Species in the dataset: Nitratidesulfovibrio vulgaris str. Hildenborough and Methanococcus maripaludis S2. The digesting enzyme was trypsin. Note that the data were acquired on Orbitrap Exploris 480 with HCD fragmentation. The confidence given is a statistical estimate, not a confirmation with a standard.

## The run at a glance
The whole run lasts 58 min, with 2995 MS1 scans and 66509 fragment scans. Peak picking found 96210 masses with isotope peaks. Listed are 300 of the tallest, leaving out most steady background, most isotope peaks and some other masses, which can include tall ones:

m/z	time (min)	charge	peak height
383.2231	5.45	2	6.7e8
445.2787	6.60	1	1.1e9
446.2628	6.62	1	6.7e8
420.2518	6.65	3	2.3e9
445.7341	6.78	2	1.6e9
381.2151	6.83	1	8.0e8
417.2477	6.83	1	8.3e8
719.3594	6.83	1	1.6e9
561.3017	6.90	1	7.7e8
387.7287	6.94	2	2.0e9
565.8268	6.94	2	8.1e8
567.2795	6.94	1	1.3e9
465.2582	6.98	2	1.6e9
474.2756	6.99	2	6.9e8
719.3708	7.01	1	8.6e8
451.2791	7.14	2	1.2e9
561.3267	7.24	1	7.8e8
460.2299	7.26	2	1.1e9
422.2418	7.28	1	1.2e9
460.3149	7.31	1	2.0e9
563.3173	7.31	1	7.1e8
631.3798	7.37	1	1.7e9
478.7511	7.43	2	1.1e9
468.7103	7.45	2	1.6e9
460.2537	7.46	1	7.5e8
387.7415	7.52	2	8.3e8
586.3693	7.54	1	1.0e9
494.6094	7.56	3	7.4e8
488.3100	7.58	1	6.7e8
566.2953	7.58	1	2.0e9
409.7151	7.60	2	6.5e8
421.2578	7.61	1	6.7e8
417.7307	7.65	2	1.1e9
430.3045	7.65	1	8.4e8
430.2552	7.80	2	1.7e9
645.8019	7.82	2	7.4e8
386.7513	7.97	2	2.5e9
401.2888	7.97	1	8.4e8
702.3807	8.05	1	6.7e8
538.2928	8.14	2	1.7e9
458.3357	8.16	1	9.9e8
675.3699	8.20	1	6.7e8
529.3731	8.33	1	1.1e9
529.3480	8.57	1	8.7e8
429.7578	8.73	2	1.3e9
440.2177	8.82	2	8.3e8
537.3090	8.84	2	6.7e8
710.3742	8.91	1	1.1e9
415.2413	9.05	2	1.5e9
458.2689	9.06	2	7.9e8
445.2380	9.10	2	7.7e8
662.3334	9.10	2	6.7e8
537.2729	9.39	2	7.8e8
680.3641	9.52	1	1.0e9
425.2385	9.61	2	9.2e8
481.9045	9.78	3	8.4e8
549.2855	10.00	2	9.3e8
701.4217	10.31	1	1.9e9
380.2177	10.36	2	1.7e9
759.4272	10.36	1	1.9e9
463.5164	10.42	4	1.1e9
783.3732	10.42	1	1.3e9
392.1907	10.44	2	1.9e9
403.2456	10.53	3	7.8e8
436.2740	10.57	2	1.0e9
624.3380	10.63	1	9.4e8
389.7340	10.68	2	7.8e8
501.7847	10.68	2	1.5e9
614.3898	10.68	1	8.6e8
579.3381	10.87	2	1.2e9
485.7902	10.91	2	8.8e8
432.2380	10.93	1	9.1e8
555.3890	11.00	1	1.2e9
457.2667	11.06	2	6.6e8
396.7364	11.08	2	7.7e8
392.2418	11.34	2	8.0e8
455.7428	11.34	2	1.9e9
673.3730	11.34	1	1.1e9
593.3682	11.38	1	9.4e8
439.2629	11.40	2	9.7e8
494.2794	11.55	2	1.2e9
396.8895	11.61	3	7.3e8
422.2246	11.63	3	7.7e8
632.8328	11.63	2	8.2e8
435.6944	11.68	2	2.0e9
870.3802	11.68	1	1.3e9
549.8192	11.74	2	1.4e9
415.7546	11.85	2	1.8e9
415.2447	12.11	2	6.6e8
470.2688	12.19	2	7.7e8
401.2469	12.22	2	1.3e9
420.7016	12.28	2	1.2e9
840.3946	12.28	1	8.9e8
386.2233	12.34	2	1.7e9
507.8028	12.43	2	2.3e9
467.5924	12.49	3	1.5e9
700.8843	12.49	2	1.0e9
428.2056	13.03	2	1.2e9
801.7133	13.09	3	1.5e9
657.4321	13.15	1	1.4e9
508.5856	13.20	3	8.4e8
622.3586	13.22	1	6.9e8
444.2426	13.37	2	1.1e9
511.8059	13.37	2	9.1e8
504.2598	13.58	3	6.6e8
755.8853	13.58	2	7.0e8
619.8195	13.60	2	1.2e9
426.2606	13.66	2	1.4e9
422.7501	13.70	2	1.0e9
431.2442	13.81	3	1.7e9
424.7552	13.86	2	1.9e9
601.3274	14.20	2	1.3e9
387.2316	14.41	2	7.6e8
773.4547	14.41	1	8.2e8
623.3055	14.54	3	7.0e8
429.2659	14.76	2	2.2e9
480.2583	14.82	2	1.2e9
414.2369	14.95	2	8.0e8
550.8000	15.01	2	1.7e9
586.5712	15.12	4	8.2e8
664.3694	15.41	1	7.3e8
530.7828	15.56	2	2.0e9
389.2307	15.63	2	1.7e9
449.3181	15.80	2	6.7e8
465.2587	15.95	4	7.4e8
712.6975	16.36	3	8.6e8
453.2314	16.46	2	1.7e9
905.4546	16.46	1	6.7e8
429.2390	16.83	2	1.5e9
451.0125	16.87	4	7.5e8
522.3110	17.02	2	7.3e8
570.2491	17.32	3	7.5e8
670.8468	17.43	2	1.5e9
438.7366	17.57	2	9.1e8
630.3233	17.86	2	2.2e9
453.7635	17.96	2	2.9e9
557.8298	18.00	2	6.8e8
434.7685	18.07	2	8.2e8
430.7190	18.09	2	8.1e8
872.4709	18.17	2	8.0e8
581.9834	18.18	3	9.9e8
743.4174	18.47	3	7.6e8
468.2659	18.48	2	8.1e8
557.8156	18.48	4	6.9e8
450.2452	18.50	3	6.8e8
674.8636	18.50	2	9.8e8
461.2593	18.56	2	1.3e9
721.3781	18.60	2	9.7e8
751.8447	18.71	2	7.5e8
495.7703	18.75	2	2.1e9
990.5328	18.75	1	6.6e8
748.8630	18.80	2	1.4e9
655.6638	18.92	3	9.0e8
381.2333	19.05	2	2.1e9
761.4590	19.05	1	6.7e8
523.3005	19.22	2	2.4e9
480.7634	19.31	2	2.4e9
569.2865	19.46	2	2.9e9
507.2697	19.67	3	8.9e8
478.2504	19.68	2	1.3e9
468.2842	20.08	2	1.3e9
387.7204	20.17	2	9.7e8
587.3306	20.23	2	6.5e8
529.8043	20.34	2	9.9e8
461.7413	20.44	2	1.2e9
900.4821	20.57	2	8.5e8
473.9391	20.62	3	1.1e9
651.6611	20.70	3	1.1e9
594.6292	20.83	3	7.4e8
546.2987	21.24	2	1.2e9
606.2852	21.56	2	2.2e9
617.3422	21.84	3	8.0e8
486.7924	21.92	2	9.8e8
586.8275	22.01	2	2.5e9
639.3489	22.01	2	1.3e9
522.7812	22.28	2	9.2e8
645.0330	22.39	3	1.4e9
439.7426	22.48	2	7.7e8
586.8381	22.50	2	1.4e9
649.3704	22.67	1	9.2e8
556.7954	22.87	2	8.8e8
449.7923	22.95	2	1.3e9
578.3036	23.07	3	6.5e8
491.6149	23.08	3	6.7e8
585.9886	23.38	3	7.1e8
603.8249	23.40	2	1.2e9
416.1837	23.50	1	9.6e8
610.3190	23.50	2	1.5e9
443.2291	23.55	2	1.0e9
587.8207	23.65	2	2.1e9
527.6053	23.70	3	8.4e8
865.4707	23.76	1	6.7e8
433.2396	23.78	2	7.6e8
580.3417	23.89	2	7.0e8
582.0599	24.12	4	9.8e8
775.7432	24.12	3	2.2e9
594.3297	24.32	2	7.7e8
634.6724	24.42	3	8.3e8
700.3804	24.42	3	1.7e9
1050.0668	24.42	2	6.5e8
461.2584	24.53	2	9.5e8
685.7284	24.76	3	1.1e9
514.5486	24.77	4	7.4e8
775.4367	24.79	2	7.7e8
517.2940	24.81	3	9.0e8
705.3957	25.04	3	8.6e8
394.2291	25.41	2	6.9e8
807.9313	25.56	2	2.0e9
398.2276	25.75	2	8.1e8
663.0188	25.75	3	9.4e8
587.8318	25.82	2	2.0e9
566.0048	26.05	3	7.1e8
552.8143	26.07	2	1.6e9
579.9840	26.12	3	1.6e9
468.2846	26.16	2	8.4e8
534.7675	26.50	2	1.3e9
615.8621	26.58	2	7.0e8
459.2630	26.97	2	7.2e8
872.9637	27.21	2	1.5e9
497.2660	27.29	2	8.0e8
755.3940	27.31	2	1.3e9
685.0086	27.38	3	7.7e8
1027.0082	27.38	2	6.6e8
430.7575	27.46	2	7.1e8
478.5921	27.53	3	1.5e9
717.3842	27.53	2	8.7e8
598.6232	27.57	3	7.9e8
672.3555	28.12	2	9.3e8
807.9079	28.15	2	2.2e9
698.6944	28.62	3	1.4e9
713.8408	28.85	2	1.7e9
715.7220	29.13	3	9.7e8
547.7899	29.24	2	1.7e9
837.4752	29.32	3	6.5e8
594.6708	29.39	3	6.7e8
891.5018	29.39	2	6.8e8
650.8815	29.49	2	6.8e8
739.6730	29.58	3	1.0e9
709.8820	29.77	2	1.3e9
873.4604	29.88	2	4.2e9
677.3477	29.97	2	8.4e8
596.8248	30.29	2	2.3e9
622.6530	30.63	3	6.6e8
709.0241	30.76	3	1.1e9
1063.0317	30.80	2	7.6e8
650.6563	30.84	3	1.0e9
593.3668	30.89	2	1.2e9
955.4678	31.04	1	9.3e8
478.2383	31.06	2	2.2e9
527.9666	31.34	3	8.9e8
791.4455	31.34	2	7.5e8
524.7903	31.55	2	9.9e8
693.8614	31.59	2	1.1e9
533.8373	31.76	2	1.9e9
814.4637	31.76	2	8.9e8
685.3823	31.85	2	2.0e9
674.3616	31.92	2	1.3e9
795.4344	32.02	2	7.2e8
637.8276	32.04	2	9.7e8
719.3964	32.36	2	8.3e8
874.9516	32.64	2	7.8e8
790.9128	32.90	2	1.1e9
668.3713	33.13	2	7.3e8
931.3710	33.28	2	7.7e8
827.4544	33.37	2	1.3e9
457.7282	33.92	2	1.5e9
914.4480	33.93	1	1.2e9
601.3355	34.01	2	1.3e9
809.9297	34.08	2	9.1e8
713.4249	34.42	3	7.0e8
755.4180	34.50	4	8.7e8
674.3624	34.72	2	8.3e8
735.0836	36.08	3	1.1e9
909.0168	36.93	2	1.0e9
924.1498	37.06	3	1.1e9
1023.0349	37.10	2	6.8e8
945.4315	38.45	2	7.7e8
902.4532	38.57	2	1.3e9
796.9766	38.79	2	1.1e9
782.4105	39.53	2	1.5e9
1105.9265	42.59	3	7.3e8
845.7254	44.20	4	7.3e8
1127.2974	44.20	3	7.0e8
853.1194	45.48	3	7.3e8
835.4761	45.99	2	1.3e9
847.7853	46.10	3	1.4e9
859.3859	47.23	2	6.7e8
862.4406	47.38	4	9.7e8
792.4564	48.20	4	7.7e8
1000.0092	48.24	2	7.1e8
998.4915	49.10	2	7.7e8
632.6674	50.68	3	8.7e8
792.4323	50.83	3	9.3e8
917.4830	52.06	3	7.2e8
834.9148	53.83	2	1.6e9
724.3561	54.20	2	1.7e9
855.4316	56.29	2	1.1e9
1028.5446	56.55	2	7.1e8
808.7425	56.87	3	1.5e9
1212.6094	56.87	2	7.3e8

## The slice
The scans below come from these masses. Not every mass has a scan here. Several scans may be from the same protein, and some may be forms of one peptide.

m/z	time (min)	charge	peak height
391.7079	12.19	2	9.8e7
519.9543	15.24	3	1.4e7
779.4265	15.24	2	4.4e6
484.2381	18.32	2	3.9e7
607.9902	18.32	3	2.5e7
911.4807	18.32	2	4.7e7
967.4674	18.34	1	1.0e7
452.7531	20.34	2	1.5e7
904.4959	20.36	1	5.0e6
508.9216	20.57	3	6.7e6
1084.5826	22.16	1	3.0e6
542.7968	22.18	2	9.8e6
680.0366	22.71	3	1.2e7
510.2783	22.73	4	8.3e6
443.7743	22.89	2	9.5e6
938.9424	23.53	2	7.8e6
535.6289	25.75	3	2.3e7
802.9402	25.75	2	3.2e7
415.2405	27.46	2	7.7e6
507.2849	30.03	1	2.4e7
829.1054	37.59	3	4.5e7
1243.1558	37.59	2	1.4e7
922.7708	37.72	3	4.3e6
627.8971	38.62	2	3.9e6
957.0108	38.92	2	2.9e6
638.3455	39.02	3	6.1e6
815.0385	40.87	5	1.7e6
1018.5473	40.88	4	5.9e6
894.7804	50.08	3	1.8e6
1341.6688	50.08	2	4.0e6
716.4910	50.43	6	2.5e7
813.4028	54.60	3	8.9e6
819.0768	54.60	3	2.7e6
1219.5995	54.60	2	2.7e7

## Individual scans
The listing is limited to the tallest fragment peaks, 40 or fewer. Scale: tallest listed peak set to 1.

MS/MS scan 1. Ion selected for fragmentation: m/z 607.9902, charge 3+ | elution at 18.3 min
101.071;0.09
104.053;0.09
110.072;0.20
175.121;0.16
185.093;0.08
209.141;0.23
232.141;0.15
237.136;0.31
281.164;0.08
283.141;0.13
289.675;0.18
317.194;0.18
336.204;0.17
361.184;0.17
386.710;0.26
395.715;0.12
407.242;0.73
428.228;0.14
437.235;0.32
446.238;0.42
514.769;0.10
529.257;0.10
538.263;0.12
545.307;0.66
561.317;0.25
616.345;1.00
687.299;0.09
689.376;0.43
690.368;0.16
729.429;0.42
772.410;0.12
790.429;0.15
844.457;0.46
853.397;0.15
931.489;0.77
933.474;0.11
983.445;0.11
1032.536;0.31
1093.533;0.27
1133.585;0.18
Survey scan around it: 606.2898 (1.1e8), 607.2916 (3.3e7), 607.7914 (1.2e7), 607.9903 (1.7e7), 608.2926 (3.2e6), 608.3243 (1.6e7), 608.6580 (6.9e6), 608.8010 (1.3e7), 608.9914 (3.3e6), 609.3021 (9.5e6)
Top hit: HVVAPGQTTSDLAVEAAR
Confidence: 99%
Annotated peaks: 616.345: y(6), 931.489: y(9), 407.242: b(4), 545.307: y(5), 844.457: y(8), 689.376: b(7), 446.238: y(4), 729.429: y(7), 437.235: b(9)-H2O^2+, 237.136: b(2), 1032.536: y(10), 1093.533: b(11), 386.710: b(8)-H2O^2+, 561.317: b(6), 209.141: a(2), 110.072: imm H, 317.194: y(3), 1133.585: y(11), 336.204: b(3), 175.121: y(1), 790.429: b(8), 428.228: y(4)-H2O, 283.141: internal PGQ, 772.410: b(8)-H2O, 538.263: b(11)-H2O^2+, 395.715: b(8)^2+, 101.071: imm Q, 281.164: b(6)^2+

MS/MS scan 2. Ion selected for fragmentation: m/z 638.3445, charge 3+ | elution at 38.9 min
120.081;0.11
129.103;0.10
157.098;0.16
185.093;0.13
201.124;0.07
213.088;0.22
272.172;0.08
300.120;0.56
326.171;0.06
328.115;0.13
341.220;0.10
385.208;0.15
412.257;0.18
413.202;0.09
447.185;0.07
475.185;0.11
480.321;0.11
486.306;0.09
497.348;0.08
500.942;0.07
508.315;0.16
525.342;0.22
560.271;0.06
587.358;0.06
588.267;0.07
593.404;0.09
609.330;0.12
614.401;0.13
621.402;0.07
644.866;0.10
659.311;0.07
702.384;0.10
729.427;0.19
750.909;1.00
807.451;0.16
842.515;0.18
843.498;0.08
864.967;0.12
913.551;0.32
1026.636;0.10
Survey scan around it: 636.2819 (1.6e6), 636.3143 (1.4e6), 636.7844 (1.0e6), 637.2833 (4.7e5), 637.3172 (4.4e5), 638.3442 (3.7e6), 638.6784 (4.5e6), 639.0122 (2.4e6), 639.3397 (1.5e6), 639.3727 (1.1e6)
Top hit: SPDLPDDFLALDKTLPR
Confidence: 99%
Annotated peaks: 750.909: y(13)^2+, 300.120: b(3), 913.551: y(8), 213.088: internal PD, 729.427: y(6), 842.515: y(7), 157.098: a(2), 807.451: y(14)^2+, 385.208: a(4), 614.401: y(5), 328.115: internal PDD, 185.093: b(2), 864.967: y(15)^2+, 609.330: y(16)^3+, 120.081: imm F, 475.185: internal PDDF, 1026.636: y(9), 644.866: y(11)^2+, 702.384: y(12)^2+, 413.202: b(4), 486.306: y(4), 272.172: y(2), 659.311: internal PDDFLA, 588.267: internal PDDFL, 587.358: y(10)^2+, 326.171: internal PDL

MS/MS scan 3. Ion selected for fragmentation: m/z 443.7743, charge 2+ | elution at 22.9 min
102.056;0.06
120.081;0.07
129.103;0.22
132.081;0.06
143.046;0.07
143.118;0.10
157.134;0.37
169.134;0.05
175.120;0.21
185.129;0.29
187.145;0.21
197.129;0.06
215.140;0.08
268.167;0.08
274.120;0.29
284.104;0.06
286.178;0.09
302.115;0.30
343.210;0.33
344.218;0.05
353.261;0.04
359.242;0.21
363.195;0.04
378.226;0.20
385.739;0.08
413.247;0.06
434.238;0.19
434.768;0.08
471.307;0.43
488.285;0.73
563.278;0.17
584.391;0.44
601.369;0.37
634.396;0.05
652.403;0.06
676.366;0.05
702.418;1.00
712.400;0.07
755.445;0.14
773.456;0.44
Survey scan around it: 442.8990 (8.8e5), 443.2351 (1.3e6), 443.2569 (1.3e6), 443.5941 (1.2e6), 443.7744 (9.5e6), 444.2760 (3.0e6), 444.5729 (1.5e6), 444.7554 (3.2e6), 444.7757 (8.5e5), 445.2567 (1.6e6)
Top hit: LATIEALR
Confidence: 99%
Annotated peaks: 702.418: y(6), 488.285: y(4), 773.456: y(7), 157.134: a(2), 601.369: y(5), 185.129: b(2), 187.145: internal TI-CO, 175.120: y(1), 359.242: y(3), 378.226: y(7)-H2O^2+, 755.445: y(7)-H2O, 286.178: b(3), 268.167: b(3)-H2O, 215.140: internal TI, 434.768: parent-H2O^2+, 102.056: imm E, 197.129: internal TI-H2O

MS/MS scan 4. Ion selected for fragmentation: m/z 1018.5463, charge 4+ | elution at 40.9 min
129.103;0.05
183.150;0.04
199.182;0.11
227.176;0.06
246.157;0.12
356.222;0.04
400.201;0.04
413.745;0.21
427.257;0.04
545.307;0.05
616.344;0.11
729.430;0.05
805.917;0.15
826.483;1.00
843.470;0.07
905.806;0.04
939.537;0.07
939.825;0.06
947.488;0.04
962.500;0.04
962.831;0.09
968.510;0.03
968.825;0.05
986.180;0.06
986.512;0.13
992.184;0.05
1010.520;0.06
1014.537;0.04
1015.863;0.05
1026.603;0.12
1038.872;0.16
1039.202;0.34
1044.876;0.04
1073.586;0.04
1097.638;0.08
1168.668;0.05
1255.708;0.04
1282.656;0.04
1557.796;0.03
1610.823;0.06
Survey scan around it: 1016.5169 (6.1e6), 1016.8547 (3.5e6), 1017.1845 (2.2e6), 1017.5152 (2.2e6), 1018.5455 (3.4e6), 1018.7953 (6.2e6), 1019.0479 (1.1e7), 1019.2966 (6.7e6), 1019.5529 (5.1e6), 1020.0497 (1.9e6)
Top hit: IIEAVGDRLGFASEKVFVNVHDFGNTSAASIPLALADAR
Confidence: 90%
Annotated peaks: 826.483: y(8), 413.745: y(8)^2+, 246.157: y(2), 1026.603: y(10), 616.344: y(6), 199.182: a(2), 1097.638: y(11), 843.470: b(16)^2+, 227.176: b(2), 729.430: y(7), 992.184: b(28)^3+, 1168.668: y(12), 1015.863: b(29)^3+, 545.307: y(5), 1255.708: y(13), 1044.876: b(30)^3+, 905.806: b(25)^3+, 427.257: b(4), 356.222: b(3), 1557.796: b(30)-H2O^2+

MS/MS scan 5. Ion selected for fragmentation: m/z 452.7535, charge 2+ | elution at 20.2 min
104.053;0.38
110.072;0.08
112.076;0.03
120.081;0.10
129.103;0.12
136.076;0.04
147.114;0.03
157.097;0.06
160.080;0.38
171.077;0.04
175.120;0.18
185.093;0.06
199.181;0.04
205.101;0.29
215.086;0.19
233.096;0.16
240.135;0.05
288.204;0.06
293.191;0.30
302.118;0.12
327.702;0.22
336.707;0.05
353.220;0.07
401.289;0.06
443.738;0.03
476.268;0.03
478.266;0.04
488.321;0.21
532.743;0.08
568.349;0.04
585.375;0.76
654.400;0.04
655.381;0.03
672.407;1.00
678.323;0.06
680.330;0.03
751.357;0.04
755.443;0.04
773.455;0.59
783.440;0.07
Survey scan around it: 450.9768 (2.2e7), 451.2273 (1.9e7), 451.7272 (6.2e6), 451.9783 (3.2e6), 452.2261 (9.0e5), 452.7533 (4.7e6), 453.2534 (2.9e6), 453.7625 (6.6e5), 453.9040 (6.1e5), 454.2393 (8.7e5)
Top hit: MTSPSLLR
Confidence: 99%
Annotated peaks: 672.407: y(6), 585.375: y(5), 773.455: y(7), 104.053: imm M, 293.191: y(5)^2+, 205.101: a(2), 327.702: y(6)-H2O^2+, 488.321: y(4), 215.086: b(2)-H2O, 175.120: y(1), 233.096: b(2), 302.118: b(3)-H2O, 288.204: y(2), 157.097: internal SP-CO, 401.289: y(3), 185.093: internal SP, 336.707: y(6)^2+, 654.400: y(6)-H2O, 755.443: y(7)-H2O, 568.349: y(5)-NH3, 655.381: y(6)-NH3

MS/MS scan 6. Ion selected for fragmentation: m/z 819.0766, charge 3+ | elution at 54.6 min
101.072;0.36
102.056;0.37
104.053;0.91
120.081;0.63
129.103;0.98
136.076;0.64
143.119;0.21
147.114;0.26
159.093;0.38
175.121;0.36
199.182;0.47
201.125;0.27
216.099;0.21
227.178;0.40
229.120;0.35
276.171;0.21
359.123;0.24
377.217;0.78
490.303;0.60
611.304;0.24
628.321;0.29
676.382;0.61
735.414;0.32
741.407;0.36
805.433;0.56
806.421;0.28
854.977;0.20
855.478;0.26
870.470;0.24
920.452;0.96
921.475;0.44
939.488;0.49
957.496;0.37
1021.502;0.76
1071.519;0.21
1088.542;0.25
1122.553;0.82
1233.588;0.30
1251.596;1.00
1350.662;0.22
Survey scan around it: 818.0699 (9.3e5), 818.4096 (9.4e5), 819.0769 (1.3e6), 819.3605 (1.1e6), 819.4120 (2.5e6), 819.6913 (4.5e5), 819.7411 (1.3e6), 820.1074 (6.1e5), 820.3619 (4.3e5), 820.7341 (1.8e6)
Top hit: ILTNADIESM(+15.99)VETTDEWITTR via the M+1 peak
Confidence: 90%
Annotated peaks: 1251.596: y(10), 920.452: y(7), 104.053: imm M, 1122.553: y(9), 377.217: y(3), 1021.502: y(8), 676.382: y(5), 490.303: y(4), 805.433: y(6), 939.488: b(9)-H2O, 199.182: a(2), 227.178: b(2), 159.093: imm W, 957.496: b(9), 102.056: imm E, 175.121: y(1), 229.120: internal DI, 1233.588: y(10)-H2O, 201.125: internal DI-CO, 870.470: b(8), 611.304: b(6)-NH3, 1350.662: y(11), 216.099: internal TN, 276.171: y(2)

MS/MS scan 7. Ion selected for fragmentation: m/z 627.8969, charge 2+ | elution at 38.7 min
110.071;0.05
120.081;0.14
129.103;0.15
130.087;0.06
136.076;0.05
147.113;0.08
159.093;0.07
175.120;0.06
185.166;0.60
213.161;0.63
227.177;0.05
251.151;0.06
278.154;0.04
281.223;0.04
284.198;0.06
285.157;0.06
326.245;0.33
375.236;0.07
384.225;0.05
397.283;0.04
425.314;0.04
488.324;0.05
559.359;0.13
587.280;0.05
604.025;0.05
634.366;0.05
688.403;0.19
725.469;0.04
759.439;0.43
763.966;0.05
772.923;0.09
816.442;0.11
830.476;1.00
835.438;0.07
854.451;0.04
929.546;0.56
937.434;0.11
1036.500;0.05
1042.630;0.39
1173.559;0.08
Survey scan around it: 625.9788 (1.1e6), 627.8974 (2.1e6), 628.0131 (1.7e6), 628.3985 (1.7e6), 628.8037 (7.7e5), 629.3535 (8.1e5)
Top hit: VLLVAAEALSLR
Confidence: 99%
Annotated peaks: 830.476: y(8), 213.161: b(2), 185.166: a(2), 929.546: y(9), 759.439: y(7), 1042.630: y(10), 326.245: b(3), 688.403: y(6), 559.359: y(5), 375.236: y(3), 284.198: internal LVA, 175.120: y(1), 227.177: internal LL, 488.324: y(4), 397.283: internal LLVA, 425.314: b(4)

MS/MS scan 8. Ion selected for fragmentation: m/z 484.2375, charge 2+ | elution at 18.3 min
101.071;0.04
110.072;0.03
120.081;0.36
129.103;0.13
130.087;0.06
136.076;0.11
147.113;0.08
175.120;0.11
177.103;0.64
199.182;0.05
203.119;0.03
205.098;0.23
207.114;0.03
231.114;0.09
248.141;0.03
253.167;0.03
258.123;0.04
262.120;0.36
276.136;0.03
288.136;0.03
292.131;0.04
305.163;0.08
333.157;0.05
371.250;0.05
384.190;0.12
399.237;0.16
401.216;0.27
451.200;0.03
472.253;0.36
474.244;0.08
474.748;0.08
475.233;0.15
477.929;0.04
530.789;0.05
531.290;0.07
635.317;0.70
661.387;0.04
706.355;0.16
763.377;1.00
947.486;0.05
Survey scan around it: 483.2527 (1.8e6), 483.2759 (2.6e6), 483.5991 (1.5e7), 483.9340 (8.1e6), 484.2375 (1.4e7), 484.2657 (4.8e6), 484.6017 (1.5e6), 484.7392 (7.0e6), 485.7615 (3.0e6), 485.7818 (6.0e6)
Top hit: GFGAYAPER
Confidence: 99%
Annotated peaks: 763.377: y(7), 635.317: y(5), 177.103: a(2), 120.081: imm F, 472.253: y(4), 262.120: b(3), 401.216: y(3), 205.098: b(2), 706.355: y(6), 475.233: parent-H2O^2+, 384.190: y(3)-NH3, 136.076: imm Y, 175.120: y(1), 305.163: a(4), 333.157: b(4), 292.131: internal GAY, 276.136: internal FGA

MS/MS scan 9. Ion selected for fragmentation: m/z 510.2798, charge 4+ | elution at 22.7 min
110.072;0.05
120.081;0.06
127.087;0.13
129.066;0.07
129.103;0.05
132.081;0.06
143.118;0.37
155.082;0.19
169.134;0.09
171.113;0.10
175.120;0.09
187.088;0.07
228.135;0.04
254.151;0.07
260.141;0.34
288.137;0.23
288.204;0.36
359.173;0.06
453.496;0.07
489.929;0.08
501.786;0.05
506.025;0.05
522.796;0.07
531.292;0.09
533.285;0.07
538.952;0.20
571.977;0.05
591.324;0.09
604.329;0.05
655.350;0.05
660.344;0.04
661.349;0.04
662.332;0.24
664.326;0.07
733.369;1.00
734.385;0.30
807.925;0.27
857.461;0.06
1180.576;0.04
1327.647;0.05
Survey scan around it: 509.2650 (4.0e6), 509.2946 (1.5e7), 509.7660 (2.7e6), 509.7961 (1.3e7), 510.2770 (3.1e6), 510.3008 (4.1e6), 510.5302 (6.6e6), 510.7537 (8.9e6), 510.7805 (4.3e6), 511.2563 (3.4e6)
Top hit: GLGPVFGTQHSTVRPTDLR
Confidence: 99%
Annotated peaks: 143.118: a(2), 288.204: y(2), 734.385: y(13)^2+, 807.925: y(14)^2+, 538.952: y(14)^3+, 155.082: internal GP, 127.087: internal GP-CO, 171.113: b(2), 591.324: y(10)^2+, 175.120: y(1), 489.929: y(13)^3+, 453.496: y(16)^4+, 254.151: internal GPV, 522.796: y(9)^2+, 857.461: b(9), 120.081: imm F, 655.350: y(11)^2+, 571.977: y(15)^3+, 506.025: parent-NH3^4+, 604.329: y(16)^3+, 110.072: imm H, 228.135: b(3)
Likely also present: TWAMEQVR (2+), giving 288.137: b(2), 359.173: b(3), 531.292: y(4), 662.332: y(5), 733.369: y(6)

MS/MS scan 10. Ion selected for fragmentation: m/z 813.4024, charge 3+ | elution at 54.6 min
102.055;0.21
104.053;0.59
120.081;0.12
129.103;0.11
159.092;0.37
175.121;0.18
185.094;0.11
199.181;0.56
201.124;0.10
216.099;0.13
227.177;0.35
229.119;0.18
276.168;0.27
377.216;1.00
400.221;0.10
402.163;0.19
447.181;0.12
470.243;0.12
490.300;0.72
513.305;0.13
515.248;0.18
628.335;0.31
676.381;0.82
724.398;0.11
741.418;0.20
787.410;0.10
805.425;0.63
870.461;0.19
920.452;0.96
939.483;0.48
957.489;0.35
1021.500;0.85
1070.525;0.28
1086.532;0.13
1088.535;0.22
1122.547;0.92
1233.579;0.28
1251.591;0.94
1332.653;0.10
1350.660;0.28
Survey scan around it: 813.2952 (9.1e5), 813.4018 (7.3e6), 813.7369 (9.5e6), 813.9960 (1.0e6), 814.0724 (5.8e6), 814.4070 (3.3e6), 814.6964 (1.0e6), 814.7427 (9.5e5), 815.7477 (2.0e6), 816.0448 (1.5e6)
Top hit: ILTNADIESMVETTDEWITTR
Confidence: 99%
Annotated peaks: 377.216: y(3), 920.452: y(7), 1251.591: y(10), 1122.547: y(9), 1021.500: y(8), 676.381: y(5), 490.300: y(4), 805.425: y(6), 104.053: imm M, 199.181: a(2), 939.483: b(9)-H2O, 159.092: imm W, 227.177: b(2), 957.489: b(9), 628.335: b(6), 1233.579: y(10)-H2O, 1350.660: y(11), 1070.525: b(10)-H2O, 276.168: y(2), 1088.535: b(10), 102.055: imm E, 741.418: b(7), 402.163: internal TNAD, 870.461: b(8), 175.121: y(1), 229.119: internal DI, 216.099: internal TN, 513.305: b(5), 724.398: b(7)-NH3, 1332.653: y(11)-H2O, 787.410: y(6)-H2O, 201.124: internal DI-CO, 400.221: internal LTNA

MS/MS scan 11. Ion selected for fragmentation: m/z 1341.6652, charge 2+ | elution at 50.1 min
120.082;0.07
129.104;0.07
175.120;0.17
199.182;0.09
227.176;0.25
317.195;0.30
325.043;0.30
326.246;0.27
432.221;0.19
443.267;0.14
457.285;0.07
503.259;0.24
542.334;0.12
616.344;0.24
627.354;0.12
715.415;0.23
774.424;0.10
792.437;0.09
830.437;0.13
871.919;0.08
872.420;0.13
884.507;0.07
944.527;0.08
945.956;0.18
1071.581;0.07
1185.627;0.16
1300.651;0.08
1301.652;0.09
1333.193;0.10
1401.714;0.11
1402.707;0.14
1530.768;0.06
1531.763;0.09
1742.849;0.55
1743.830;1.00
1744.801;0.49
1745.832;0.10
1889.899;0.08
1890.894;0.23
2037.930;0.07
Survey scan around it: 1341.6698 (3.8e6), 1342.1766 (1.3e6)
Top hit: LLVMTSFFPDETDNQLDVLADAAR via the M+1 peak
Confidence: 85%
Next best: other, probability 15%
Annotated peaks: 1742.849: y(16), 317.195: y(3), 326.246: b(3), 227.176: b(2), 503.259: y(5), 616.344: y(6), 715.415: y(7), 1890.894: y(17) iso1, 432.221: y(4), 175.120: y(1), 1185.627: y(11), 1402.707: y(13) iso1, 830.437: y(8), 872.420: y(16)^2+ iso1, 627.354: b(6)-H2O, 1401.714: y(13), 774.424: b(7)-H2O, 1301.652: y(12) iso1, 199.182: a(2), 1531.763: y(14) iso1, 792.437: b(7), 1300.651: y(12), 871.919: y(16)^2+, 1889.899: y(17), 457.285: b(4), 120.082: imm F, 1071.581: y(10), 1530.768: y(14)

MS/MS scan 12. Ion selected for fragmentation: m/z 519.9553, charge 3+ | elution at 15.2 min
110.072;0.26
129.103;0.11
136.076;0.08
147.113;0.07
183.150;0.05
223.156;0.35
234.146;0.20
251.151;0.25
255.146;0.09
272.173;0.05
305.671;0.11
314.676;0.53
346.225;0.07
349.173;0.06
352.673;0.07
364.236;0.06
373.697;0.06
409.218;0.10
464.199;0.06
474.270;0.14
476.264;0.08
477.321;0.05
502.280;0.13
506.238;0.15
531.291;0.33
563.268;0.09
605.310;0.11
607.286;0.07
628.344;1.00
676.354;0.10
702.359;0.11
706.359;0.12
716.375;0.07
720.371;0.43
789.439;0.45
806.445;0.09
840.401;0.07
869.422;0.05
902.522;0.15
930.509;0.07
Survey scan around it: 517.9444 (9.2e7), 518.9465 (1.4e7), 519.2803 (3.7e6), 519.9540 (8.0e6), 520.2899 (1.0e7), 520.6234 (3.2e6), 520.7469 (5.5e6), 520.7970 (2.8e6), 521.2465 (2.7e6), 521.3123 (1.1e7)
Top hit: LTPHEAAPLPGTTPR
Confidence: 90%
Annotated peaks: 628.344: y(6), 314.676: y(6)^2+, 720.371: b(7), 531.291: y(5), 110.072: imm H, 506.238: internal PHEAA, 474.270: y(4), 305.671: y(6)-H2O^2+, 702.359: b(7)-H2O, 409.218: b(8)^2+, 255.146: y(2)-NH3, 930.509: b(9), 272.173: y(2)
Likely also present: HILIVDDSK (2+), giving 147.113: y(1), 234.146: y(2), 251.151: b(2), 349.173: y(3), 364.236: b(3), 464.199: y(4), 477.321: b(4), 563.268: y(5), 676.354: y(6), 789.439: y(7), 806.445: b(7), 902.522: y(8)

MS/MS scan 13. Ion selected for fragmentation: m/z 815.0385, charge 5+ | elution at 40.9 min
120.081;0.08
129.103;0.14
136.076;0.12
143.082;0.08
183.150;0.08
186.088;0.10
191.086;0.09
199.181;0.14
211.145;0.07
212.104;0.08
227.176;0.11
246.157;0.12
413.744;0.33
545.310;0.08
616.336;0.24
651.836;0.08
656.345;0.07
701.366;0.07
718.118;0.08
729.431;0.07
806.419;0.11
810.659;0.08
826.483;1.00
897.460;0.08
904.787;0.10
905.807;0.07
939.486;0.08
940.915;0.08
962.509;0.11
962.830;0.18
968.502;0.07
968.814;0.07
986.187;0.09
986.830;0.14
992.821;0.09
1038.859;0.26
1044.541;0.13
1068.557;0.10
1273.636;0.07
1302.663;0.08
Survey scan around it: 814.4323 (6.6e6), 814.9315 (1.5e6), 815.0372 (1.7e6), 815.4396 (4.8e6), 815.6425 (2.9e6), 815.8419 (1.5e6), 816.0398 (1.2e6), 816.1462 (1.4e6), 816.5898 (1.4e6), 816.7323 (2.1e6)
The same neutral mass as scan 4, at another charge and at about the same time. Recurring here: that scan's b(2), b(25)^3+, y(2), y(5), y(7), y(8) and y(8)^2+.
Top hit: IIEAVGDRLGFASEKVFVNVHDFGNTSAASIPLALADAR
Confidence: 60%
Next best: other, probability 40%
Annotated peaks: 826.483: y(8), 413.744: y(8)^2+, 199.181: a(2), 246.157: y(2), 227.176: b(2), 183.150: internal IP-CO, 120.081: imm F, 939.486: b(26)^3+, 545.310: y(5), 143.082: internal AA, 905.807: b(25)^3+, 729.431: y(7), 211.145: internal IP, 968.502: b(27)^3+

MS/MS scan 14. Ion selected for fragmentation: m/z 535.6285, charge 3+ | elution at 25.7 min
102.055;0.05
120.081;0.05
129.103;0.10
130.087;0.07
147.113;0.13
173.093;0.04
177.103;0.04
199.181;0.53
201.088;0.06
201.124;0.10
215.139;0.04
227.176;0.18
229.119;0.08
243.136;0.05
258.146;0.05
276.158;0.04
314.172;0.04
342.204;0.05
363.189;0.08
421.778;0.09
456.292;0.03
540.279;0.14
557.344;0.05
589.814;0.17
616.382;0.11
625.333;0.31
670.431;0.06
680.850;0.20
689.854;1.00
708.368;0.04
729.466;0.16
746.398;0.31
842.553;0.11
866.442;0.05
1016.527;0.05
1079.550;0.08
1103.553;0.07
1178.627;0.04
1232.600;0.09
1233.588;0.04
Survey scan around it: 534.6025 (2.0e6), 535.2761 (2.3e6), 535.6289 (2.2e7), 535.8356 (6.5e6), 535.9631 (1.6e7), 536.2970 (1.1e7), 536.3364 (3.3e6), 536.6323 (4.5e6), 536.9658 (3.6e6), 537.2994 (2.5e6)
Top hit: IIEAVGDRLGFASEK
Confidence: 99%
Annotated peaks: 689.854: y(13)^2+, 199.181: a(2), 625.333: y(12)^2+, 746.398: y(14)^2+, 680.850: y(13)-H2O^2+, 227.176: b(2), 589.814: y(11)^2+, 540.279: y(10)^2+, 147.113: y(1), 129.103: y(1)-H2O, 1079.550: y(10), 363.189: y(3), 130.087: y(1)-NH3, 201.088: internal EA, 258.146: y(2)-H2O, 120.081: imm F, 243.136: internal IE, 102.055: imm E, 215.139: internal IE-CO, 276.158: y(2), 173.093: y(3)-H2O^2+, 1178.627: y(11), 314.172: internal IEA

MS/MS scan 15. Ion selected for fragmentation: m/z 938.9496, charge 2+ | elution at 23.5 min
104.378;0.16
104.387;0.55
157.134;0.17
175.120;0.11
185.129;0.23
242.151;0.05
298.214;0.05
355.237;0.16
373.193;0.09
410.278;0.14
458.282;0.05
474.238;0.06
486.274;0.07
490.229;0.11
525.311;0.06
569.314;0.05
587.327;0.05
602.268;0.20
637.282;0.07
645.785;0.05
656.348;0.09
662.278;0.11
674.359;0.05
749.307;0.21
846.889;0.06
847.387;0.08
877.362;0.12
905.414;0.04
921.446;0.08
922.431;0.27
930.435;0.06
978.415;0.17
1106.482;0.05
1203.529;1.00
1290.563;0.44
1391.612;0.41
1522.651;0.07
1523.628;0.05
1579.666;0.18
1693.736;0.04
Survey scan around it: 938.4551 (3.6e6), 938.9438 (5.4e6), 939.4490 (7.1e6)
Top hit: ALLGMTSPQTQSGDREDA
Confidence: 99%
Annotated peaks: 1203.529: y(11), 1290.563: y(12), 1391.612: y(13), 185.129: b(2), 749.307: y(7), 602.268: y(11)^2+, 1579.666: y(15), 157.134: a(2), 978.415: y(9), 355.237: b(4), 877.362: y(8), 490.229: y(4), 662.278: y(6), 656.348: b(7)-H2O, 847.387: y(16)^2+ iso1, 486.274: b(5), 1522.651: y(14), 846.889: y(16)^2+, 930.435: parent-NH3^2+, 458.282: a(5), 298.214: b(3), 569.314: b(6)-H2O, 587.327: b(6), 1106.482: y(10), 674.359: b(7), 645.785: y(12)^2+

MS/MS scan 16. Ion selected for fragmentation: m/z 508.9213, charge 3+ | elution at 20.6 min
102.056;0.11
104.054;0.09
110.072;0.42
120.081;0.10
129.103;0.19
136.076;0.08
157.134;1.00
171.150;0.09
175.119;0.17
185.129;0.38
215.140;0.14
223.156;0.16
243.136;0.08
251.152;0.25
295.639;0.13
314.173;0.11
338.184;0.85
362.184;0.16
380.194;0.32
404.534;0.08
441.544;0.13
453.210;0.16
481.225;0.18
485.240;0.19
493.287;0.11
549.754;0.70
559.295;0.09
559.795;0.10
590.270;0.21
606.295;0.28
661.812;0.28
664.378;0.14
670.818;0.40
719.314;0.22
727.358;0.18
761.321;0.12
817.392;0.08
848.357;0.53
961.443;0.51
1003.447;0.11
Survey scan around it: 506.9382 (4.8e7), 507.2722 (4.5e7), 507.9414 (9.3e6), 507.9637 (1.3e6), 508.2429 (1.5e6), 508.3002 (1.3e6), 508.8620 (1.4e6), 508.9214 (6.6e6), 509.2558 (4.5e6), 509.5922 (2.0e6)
Top hit: ALELHIEEHDYR
Confidence: 99%
Annotated peaks: 157.134: a(2), 338.184: y(2), 549.754: y(8)^2+, 848.357: y(6), 961.443: y(7), 110.072: imm H, 670.818: y(10)^2+, 185.129: b(2), 380.194: internal ELH, 661.812: y(10)-H2O^2+, 606.295: y(9)^2+, 251.152: internal LH, 719.314: y(5), 590.270: y(4), 485.240: y(11)^3+, 481.225: y(7)^2+, 727.358: y(11)^2+, 175.119: y(1), 453.210: y(3), 223.156: internal LH-CO, 362.184: internal ELH-H2O, 215.140: internal LE-CO, 295.639: y(4)^2+, 314.173: b(3), 102.056: imm E, 136.076: imm Y, 243.136: internal LE, 404.534: y(9)^3+

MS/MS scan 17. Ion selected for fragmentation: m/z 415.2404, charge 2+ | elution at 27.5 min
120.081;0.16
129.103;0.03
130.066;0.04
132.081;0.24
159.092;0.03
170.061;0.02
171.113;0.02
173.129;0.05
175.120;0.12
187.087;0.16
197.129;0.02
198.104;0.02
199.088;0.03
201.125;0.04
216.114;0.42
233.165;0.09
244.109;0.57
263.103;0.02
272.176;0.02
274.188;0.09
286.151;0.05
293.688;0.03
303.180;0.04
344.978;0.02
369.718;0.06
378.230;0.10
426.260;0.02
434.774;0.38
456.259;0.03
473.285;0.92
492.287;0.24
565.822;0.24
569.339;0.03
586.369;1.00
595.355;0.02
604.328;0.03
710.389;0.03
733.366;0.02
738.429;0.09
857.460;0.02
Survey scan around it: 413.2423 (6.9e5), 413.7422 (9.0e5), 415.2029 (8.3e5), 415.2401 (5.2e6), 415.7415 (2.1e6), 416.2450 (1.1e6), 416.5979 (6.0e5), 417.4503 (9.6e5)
Top hit: GWLGLQR
Confidence: 90%
Annotated peaks: 586.369: y(5), 473.285: y(4), 244.109: b(2), 216.114: a(2), 175.120: y(1), 286.151: y(2)-NH3, 303.180: y(2), 569.339: y(5)-NH3, 456.259: y(4)-NH3, 293.688: y(5)^2+, 159.092: imm W, 171.113: internal LG

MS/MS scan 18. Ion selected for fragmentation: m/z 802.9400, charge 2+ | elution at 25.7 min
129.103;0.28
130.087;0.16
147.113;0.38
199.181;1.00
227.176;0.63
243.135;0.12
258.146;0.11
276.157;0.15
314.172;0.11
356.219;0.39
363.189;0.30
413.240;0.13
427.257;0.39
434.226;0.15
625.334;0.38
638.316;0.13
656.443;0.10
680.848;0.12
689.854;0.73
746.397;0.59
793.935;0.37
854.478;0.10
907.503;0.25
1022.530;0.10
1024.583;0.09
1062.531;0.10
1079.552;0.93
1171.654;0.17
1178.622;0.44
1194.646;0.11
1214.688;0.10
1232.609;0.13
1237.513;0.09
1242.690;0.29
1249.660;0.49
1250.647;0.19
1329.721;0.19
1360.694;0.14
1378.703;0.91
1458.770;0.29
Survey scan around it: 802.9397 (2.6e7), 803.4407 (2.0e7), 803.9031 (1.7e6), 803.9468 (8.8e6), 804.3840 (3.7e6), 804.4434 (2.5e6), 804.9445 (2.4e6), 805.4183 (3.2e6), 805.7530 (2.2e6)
The same neutral mass as scan 14, in a different charge state and at about the same time. Recurring here: scan 14's y(1), y(2), y(3), y(10), y(11), y(12)^2+, y(13)^2+ and y(14)^2+.
Top hit: IIEAVGDRLGFASEK
Confidence: 99%
Annotated peaks: 199.181: a(2), 1079.552: y(10), 1378.703: y(13), 689.854: y(13)^2+, 227.176: b(2), 746.397: y(14)^2+, 1249.660: y(12), 1178.622: y(11), 427.257: b(4), 356.219: b(3), 625.334: y(12)^2+, 147.113: y(1), 793.935: parent-H2O^2+, 363.189: y(3), 1242.690: b(12), 1458.770: b(14), 129.103: y(1)-H2O, 907.503: y(8), 1329.721: b(13), 1171.654: b(11), 130.087: y(1)-NH3, 434.226: y(4), 276.157: y(2), 1360.694: y(13)-H2O, 413.240: internal IEAV, 638.316: y(6), 680.848: y(13)-H2O^2+, 243.135: internal IE, 314.172: internal IEA, 258.146: y(2)-H2O, 1022.530: y(9), 1214.688: a(12), 1062.531: y(10)-NH3, 854.478: b(8), 1024.583: b(10)

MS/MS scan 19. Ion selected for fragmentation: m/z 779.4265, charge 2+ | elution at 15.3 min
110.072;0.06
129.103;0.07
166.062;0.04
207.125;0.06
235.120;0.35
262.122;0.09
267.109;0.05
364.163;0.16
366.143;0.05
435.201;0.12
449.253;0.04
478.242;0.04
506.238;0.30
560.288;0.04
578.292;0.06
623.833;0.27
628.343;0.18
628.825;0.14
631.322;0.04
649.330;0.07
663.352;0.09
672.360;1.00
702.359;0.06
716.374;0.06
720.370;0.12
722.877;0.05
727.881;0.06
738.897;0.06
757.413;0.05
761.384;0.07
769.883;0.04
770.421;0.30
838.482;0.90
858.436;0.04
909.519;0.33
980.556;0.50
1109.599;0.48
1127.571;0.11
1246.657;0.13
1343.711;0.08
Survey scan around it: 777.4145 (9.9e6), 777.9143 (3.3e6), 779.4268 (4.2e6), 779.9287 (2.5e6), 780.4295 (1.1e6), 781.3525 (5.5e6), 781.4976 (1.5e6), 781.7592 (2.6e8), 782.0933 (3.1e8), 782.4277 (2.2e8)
Top hit: LTPHEAAPLPGTTPR
Confidence: 99%
Annotated peaks: 672.360: y(13)^2+, 838.482: y(8), 980.556: y(10), 1109.599: y(11), 235.120: internal PH, 909.519: y(9), 506.238: internal PHEAA, 770.421: parent-H2O^2+, 623.833: y(12)^2+, 628.343: y(6), 364.163: internal PHE, 1246.657: y(12), 435.201: internal PHEA, 720.370: b(7), 663.352: y(13)-H2O^2+, 1343.711: y(13), 649.330: b(6), 702.359: b(7)-H2O, 207.125: internal PH-CO, 578.292: b(5), 110.072: imm H, 722.877: y(14)^2+, 267.109: internal HE, 631.322: b(6)-H2O, 560.288: b(5)-H2O, 449.253: b(4)

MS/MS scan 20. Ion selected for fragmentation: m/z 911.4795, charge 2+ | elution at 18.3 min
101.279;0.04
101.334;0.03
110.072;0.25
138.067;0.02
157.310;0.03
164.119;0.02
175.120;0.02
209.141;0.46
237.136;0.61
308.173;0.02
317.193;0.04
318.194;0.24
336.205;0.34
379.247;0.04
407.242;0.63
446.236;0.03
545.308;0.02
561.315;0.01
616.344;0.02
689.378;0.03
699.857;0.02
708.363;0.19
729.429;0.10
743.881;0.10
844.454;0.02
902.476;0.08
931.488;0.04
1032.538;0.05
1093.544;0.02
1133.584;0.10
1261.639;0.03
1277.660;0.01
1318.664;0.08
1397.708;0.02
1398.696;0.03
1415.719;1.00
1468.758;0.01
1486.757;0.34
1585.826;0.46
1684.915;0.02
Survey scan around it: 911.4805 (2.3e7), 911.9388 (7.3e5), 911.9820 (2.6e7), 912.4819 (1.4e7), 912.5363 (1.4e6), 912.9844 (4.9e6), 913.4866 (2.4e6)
Same neutral mass as scan 1, in a different charge state and at about the same time. Recurring here: scan 1's y(4), y(5), y(6), y(7), y(8), y(9), y(10) and y(11).
Top hit: HVVAPGQTTSDLAVEAAR
Confidence: 99%
Annotated peaks: 1415.719: y(14), 407.242: b(4), 237.136: b(2), 209.141: a(2), 1585.826: y(16), 1486.757: y(15), 336.205: b(3), 110.072: imm H, 318.194: b(3)-H2O, 708.363: y(14)^2+, 743.881: y(15)^2+, 729.429: y(7), 1133.584: y(11), 1318.664: y(13), 902.476: parent-H2O^2+, 1032.538: y(10), 379.247: a(4), 931.488: y(9), 317.193: y(3), 689.378: b(7), 1398.696: y(14)-NH3, 1261.639: y(12), 446.236: y(4), 175.120: y(1), 616.344: y(6), 844.454: y(8), 545.308: y(5), 1397.708: y(14)-H2O, 561.315: b(6), 1468.758: y(15)-H2O, 1277.660: b(13)

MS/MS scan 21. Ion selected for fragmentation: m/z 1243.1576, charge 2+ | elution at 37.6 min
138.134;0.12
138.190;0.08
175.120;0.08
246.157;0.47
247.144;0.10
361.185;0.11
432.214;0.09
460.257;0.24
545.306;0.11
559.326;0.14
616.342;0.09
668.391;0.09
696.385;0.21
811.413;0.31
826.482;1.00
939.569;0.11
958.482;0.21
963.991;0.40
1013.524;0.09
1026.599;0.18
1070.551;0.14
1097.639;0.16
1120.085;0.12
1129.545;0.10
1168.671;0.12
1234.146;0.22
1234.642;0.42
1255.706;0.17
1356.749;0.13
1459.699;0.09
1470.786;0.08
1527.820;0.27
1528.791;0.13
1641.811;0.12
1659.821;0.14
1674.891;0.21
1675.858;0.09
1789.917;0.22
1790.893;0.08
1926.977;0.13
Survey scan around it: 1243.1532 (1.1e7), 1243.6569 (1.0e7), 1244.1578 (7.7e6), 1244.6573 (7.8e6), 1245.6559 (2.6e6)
Relative to scan 4, the neutral mass is about 1585.86 Da lighter. The peaks in common include scan 4's y(2), y(5), y(6), y(8), y(10), y(11), y(12) and y(13).
Top hit: VFVNVHDFGNTSAASIPLALADAR
Confidence: 99%
Annotated peaks: 826.482: y(8), 246.157: y(2), 1234.642: parent-NH3^2+, 963.991: y(19)^2+, 811.413: b(7), 1527.820: y(16), 460.257: b(4), 1234.146: parent-H2O^2+, 1789.917: y(18), 696.385: b(6), 1674.891: y(17), 958.482: b(8), 1026.599: y(10), 1255.706: y(13), 1097.639: y(11), 1070.551: y(21)^2+, 559.326: b(5), 1659.821: b(16), 1926.977: y(19), 1356.749: y(14), 1168.671: y(12), 1120.085: y(22)^2+, 1641.811: b(16)-H2O, 361.185: y(3), 545.306: y(5), 939.569: y(9), 247.144: b(2), 1129.545: b(10), 616.342: y(6), 1013.524: y(20)^2+, 668.391: a(6), 1459.699: b(14), 1470.786: y(15), 175.120: y(1)

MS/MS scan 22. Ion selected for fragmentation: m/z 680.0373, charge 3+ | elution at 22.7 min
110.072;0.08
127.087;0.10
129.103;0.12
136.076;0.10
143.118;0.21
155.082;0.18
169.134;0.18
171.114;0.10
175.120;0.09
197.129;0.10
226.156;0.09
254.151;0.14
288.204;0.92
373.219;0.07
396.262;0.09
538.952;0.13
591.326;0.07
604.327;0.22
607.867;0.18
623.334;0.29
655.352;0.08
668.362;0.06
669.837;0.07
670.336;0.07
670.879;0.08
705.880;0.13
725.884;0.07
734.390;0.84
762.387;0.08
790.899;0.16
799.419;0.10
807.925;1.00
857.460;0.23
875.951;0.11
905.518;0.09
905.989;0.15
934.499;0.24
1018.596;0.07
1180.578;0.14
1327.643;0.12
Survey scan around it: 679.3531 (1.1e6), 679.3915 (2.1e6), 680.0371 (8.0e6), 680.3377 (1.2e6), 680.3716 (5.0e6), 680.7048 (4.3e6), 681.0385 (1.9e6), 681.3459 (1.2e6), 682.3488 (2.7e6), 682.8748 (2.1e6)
Same neutral mass as scan 9, at another charge and at about the same time. Recurring here: that scan's b(9), y(1), y(2), y(10)^2+, y(11)^2+, y(13)^2+, y(14)^2+ and y(16)^3+.
Top hit: GLGPVFGTQHSTVRPTDLR
Confidence: 99%
Annotated peaks: 807.925: y(14)^2+, 288.204: y(2), 734.390: y(13)^2+, 623.334: y(17)^3+, 934.499: y(17)^2+, 857.460: b(9), 604.327: y(16)^3+, 143.118: a(2), 169.134: internal PV-CO, 155.082: internal GP, 905.989: y(16)^2+, 254.151: internal GPV, 705.880: y(12)^2+, 875.951: b(17)^2+, 171.114: b(2), 127.087: internal GP-CO, 799.419: y(14)-NH3^2+, 197.129: internal PV, 175.120: y(1), 110.072: imm H, 655.352: y(11)^2+, 591.326: y(10)^2+, 725.884: y(13)-NH3^2+

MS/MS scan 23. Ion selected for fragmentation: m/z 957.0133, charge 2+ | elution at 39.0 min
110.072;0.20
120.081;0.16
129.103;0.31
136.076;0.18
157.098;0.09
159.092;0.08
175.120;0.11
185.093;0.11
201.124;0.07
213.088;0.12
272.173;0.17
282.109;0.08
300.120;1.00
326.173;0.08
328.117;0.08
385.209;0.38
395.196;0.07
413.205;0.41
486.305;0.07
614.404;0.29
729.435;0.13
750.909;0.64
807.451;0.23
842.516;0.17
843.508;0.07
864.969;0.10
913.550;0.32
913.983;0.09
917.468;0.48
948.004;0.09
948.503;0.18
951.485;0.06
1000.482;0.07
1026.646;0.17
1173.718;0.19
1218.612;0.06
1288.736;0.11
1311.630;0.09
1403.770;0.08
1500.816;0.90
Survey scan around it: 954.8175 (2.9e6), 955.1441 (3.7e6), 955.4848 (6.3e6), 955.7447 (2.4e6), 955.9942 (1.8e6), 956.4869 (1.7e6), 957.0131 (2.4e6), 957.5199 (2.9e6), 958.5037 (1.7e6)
The same neutral mass as scan 2, in a different charge state and at about the same time. Recurring here: that scan's y(5), y(6), y(7), y(8), y(9), y(13)^2+, y(14)^2+ and y(15)^2+.
Top hit: SPDLPDDFLALDKTLPR
Confidence: 99%
Annotated peaks: 300.120: b(3), 1500.816: y(13), 750.909: y(13)^2+, 413.205: b(4), 385.209: a(4), 913.550: y(8), 614.404: y(5), 807.451: y(14)^2+, 1173.718: y(10), 948.503: parent-NH3^2+, 272.173: y(2), 1026.646: y(9), 842.516: y(7), 120.081: imm F, 729.435: y(6), 213.088: internal PD, 185.093: b(2), 175.120: y(1), 1288.736: y(11), 864.969: y(15)^2+, 948.004: parent-H2O^2+, 157.098: a(2), 326.173: internal PDL, 328.117: internal PDD, 282.109: b(3)-H2O, 1403.770: y(12), 486.305: y(4), 395.196: b(4)-H2O, 1000.482: b(9)

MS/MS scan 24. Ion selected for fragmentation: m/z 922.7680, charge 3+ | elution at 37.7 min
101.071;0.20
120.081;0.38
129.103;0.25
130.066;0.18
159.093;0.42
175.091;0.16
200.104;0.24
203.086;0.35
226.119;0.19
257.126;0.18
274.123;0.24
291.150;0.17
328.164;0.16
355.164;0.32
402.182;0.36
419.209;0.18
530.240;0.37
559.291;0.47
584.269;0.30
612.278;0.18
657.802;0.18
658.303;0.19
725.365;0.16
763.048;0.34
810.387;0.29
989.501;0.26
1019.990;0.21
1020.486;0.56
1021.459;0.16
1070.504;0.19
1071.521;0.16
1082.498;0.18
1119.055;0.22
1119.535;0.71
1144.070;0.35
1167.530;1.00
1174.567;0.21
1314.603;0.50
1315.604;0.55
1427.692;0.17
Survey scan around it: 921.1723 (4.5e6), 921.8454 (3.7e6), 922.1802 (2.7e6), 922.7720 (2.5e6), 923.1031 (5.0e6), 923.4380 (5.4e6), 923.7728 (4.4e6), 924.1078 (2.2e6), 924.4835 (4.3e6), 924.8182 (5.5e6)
Top hit: MAAQQPTPQEWAIFPMENHPWEK
Confidence: 99%
Annotated peaks: 1167.530: y(9), 1315.604: y(10) iso1, 1314.603: y(10), 559.291: y(4), 159.093: imm W, 120.081: imm F, 530.240: b(5), 402.182: b(4), 203.086: b(2), 355.164: internal PQE, 584.269: y(9)^2+, 810.387: y(6), 129.103: y(1)-H2O, 200.104: internal AQ, 274.123: b(3), 1019.990: y(16)^2+, 101.071: imm Q, 658.303: y(10)^2+ iso1, 1070.504: y(17)^2+, 226.119: internal QP, 612.278: internal PQEWA, 657.802: y(10)^2+, 1082.498: b(10), 257.126: internal QQ, 1427.692: y(11), 725.365: internal PQEWAI, 328.164: internal AQQ, 175.091: a(2)

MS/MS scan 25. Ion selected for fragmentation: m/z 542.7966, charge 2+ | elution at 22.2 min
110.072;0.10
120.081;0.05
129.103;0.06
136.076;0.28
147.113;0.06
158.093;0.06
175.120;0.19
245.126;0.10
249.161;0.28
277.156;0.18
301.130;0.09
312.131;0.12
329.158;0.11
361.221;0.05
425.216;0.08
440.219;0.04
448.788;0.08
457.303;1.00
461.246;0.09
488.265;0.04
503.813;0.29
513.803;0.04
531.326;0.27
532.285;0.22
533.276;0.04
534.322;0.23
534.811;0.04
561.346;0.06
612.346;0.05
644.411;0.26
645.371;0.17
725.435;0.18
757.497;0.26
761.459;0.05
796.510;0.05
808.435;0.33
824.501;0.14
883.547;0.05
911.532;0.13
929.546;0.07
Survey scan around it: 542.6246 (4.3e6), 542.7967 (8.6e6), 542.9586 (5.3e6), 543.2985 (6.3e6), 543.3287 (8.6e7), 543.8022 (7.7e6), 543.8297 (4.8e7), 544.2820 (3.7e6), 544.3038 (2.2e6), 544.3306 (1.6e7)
Top hit: YLYLAGQTR
Confidence: 99%
Annotated peaks: 808.435: y(7), 249.161: a(2), 136.076: imm Y, 532.285: y(5), 175.120: y(1), 277.156: b(2), 645.371: y(6), 461.246: y(4), 158.093: y(1)-NH3, 440.219: b(3)
Likely also present: GDRLLGIVSR (2+), giving 329.158: b(3), 361.221: y(3), 531.326: y(5), 612.346: b(6), 644.411: y(6), 725.435: b(7), 757.497: y(7), 824.501: b(8), 911.532: b(9)

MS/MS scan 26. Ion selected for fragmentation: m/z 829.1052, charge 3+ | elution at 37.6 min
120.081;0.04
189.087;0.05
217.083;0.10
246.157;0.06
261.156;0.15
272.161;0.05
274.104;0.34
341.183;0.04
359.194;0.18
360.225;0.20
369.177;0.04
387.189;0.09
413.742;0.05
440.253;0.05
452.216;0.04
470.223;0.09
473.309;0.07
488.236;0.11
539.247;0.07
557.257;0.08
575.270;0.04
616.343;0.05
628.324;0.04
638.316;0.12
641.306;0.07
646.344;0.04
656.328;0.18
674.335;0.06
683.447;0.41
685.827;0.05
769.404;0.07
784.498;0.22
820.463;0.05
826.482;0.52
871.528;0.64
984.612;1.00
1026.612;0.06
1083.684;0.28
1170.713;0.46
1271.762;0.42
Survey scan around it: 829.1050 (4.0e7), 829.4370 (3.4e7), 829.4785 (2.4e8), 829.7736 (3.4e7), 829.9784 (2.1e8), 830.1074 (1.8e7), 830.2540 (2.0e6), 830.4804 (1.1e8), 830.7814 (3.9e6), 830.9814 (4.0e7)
The same neutral mass as scan 21, in a different charge state and at about the same time. Recurring here: scan 21's y(2), y(6) and y(8).
Top hit: VFVNVHDFGNTSAASIPLALADAR
Confidence: 60%
Next best: other, probability 40%
Annotated peaks: 826.482: y(8), 246.157: y(2), 616.343: y(6), 685.827: b(13)-H2O^2+, 413.742: y(8)^2+, 120.081: imm F
Likely also present: SEGLTSVLSTPLIVGGK (2+), giving 217.083: b(2), 261.156: y(3), 274.104: b(3), 360.225: y(4), 387.189: b(4), 473.309: y(5), 488.236: b(5), 575.270: b(6), 674.335: b(7), 683.447: y(7), 784.498: y(8), 871.528: y(9), 984.612: y(10), 1083.684: y(11), 1170.713: y(12), 1271.762: y(13)

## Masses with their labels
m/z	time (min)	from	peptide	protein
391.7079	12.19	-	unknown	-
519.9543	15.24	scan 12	LTPHEAAPLPGTTPR	Uncharacterized protein (Q72F77)
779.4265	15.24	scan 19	LTPHEAAPLPGTTPR	Uncharacterized protein (Q72F77)
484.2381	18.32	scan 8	GFGAYAPER	fabH
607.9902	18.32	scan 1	HVVAPGQTTSDLAVEAAR	fabH
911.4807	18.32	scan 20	HVVAPGQTTSDLAVEAAR	fabH
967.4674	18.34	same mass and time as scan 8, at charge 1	GFGAYAPER	fabH
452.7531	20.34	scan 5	MTSPSLLR	fabH
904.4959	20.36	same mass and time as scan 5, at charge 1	MTSPSLLR	fabH
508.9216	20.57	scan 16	ALELHIEEHDYR	Uncharacterized protein (Q72F77)
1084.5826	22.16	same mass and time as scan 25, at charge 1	YLYLAGQTR	Uncharacterized protein (Q72F77)
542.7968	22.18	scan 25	YLYLAGQTR	Uncharacterized protein (Q72F77)
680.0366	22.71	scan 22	GLGPVFGTQHSTVRPTDLR	Uncharacterized protein (Q72F77)
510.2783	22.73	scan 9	GLGPVFGTQHSTVRPTDLR	Uncharacterized protein (Q72F77)
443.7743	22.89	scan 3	LATIEALR	Uncharacterized protein (Q72F77)
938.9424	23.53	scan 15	ALLGMTSPQTQSGDREDA	Uncharacterized protein (Q72F77)
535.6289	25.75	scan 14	IIEAVGDRLGFASEK	fabH
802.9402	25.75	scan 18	IIEAVGDRLGFASEK	fabH
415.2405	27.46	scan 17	GWLGLQR	Uncharacterized protein (Q72F77)
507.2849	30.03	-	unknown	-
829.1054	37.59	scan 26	VFVNVHDFGNTSAASIPLALADAR (uncertain)	fabH, if the peptide is right
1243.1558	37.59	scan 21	VFVNVHDFGNTSAASIPLALADAR	fabH
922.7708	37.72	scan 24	MAAQQPTPQEWAIFPMENHPWEK	Uncharacterized protein (Q72F77)
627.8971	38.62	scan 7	VLLVAAEALSLR	fabH
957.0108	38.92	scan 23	SPDLPDDFLALDKTLPR	Uncharacterized protein (Q72F77)
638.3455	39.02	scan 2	SPDLPDDFLALDKTLPR	Uncharacterized protein (Q72F77)
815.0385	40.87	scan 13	IIEAVGDRLGFASEKVFVNVHDFGNTSAASIPLALADAR (uncertain)	fabH, if the peptide is right
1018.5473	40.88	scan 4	IIEAVGDRLGFASEKVFVNVHDFGNTSAASIPLALADAR	fabH
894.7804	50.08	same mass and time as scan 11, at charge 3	LLVMTSFFPDETDNQLDVLADAAR via the M+1 peak	Uncharacterized protein (Q72F77)
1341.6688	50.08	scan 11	LLVMTSFFPDETDNQLDVLADAAR via the M+1 peak	Uncharacterized protein (Q72F77)
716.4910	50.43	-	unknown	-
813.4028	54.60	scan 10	ILTNADIESMVETTDEWITTR	fabH
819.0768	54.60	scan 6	ILTNADIESM(+15.99)VETTDEWITTR via the M+1 peak	fabH
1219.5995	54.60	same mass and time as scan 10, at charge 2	ILTNADIESMVETTDEWITTR	fabH

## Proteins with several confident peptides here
- Scans 1, 4, 5, 6, 7, 8, 10, 14, 18, 20 and 21: 8 peptides of Beta-ketoacyl-[acyl-carrier-protein] synthase III (fabH, Q72CS6, Nitratidesulfovibrio vulgaris). These scans cover residues 1-38, 45-62, 136-147 and 263-301 of its 330 residues. Scans 13 and 26 may belong here too.
- Scans 2, 3, 9, 11, 12, 15, 16, 17, 19, 22, 23, 24 and 25: 10 peptides of Uncharacterized protein (DVU_0337, Q72F77, Nitratidesulfovibrio vulgaris). These scans cover residues 124-135, 350-356, 366-388, 398-416, 458-513, 620-636 and 639-656 of its 656 residues.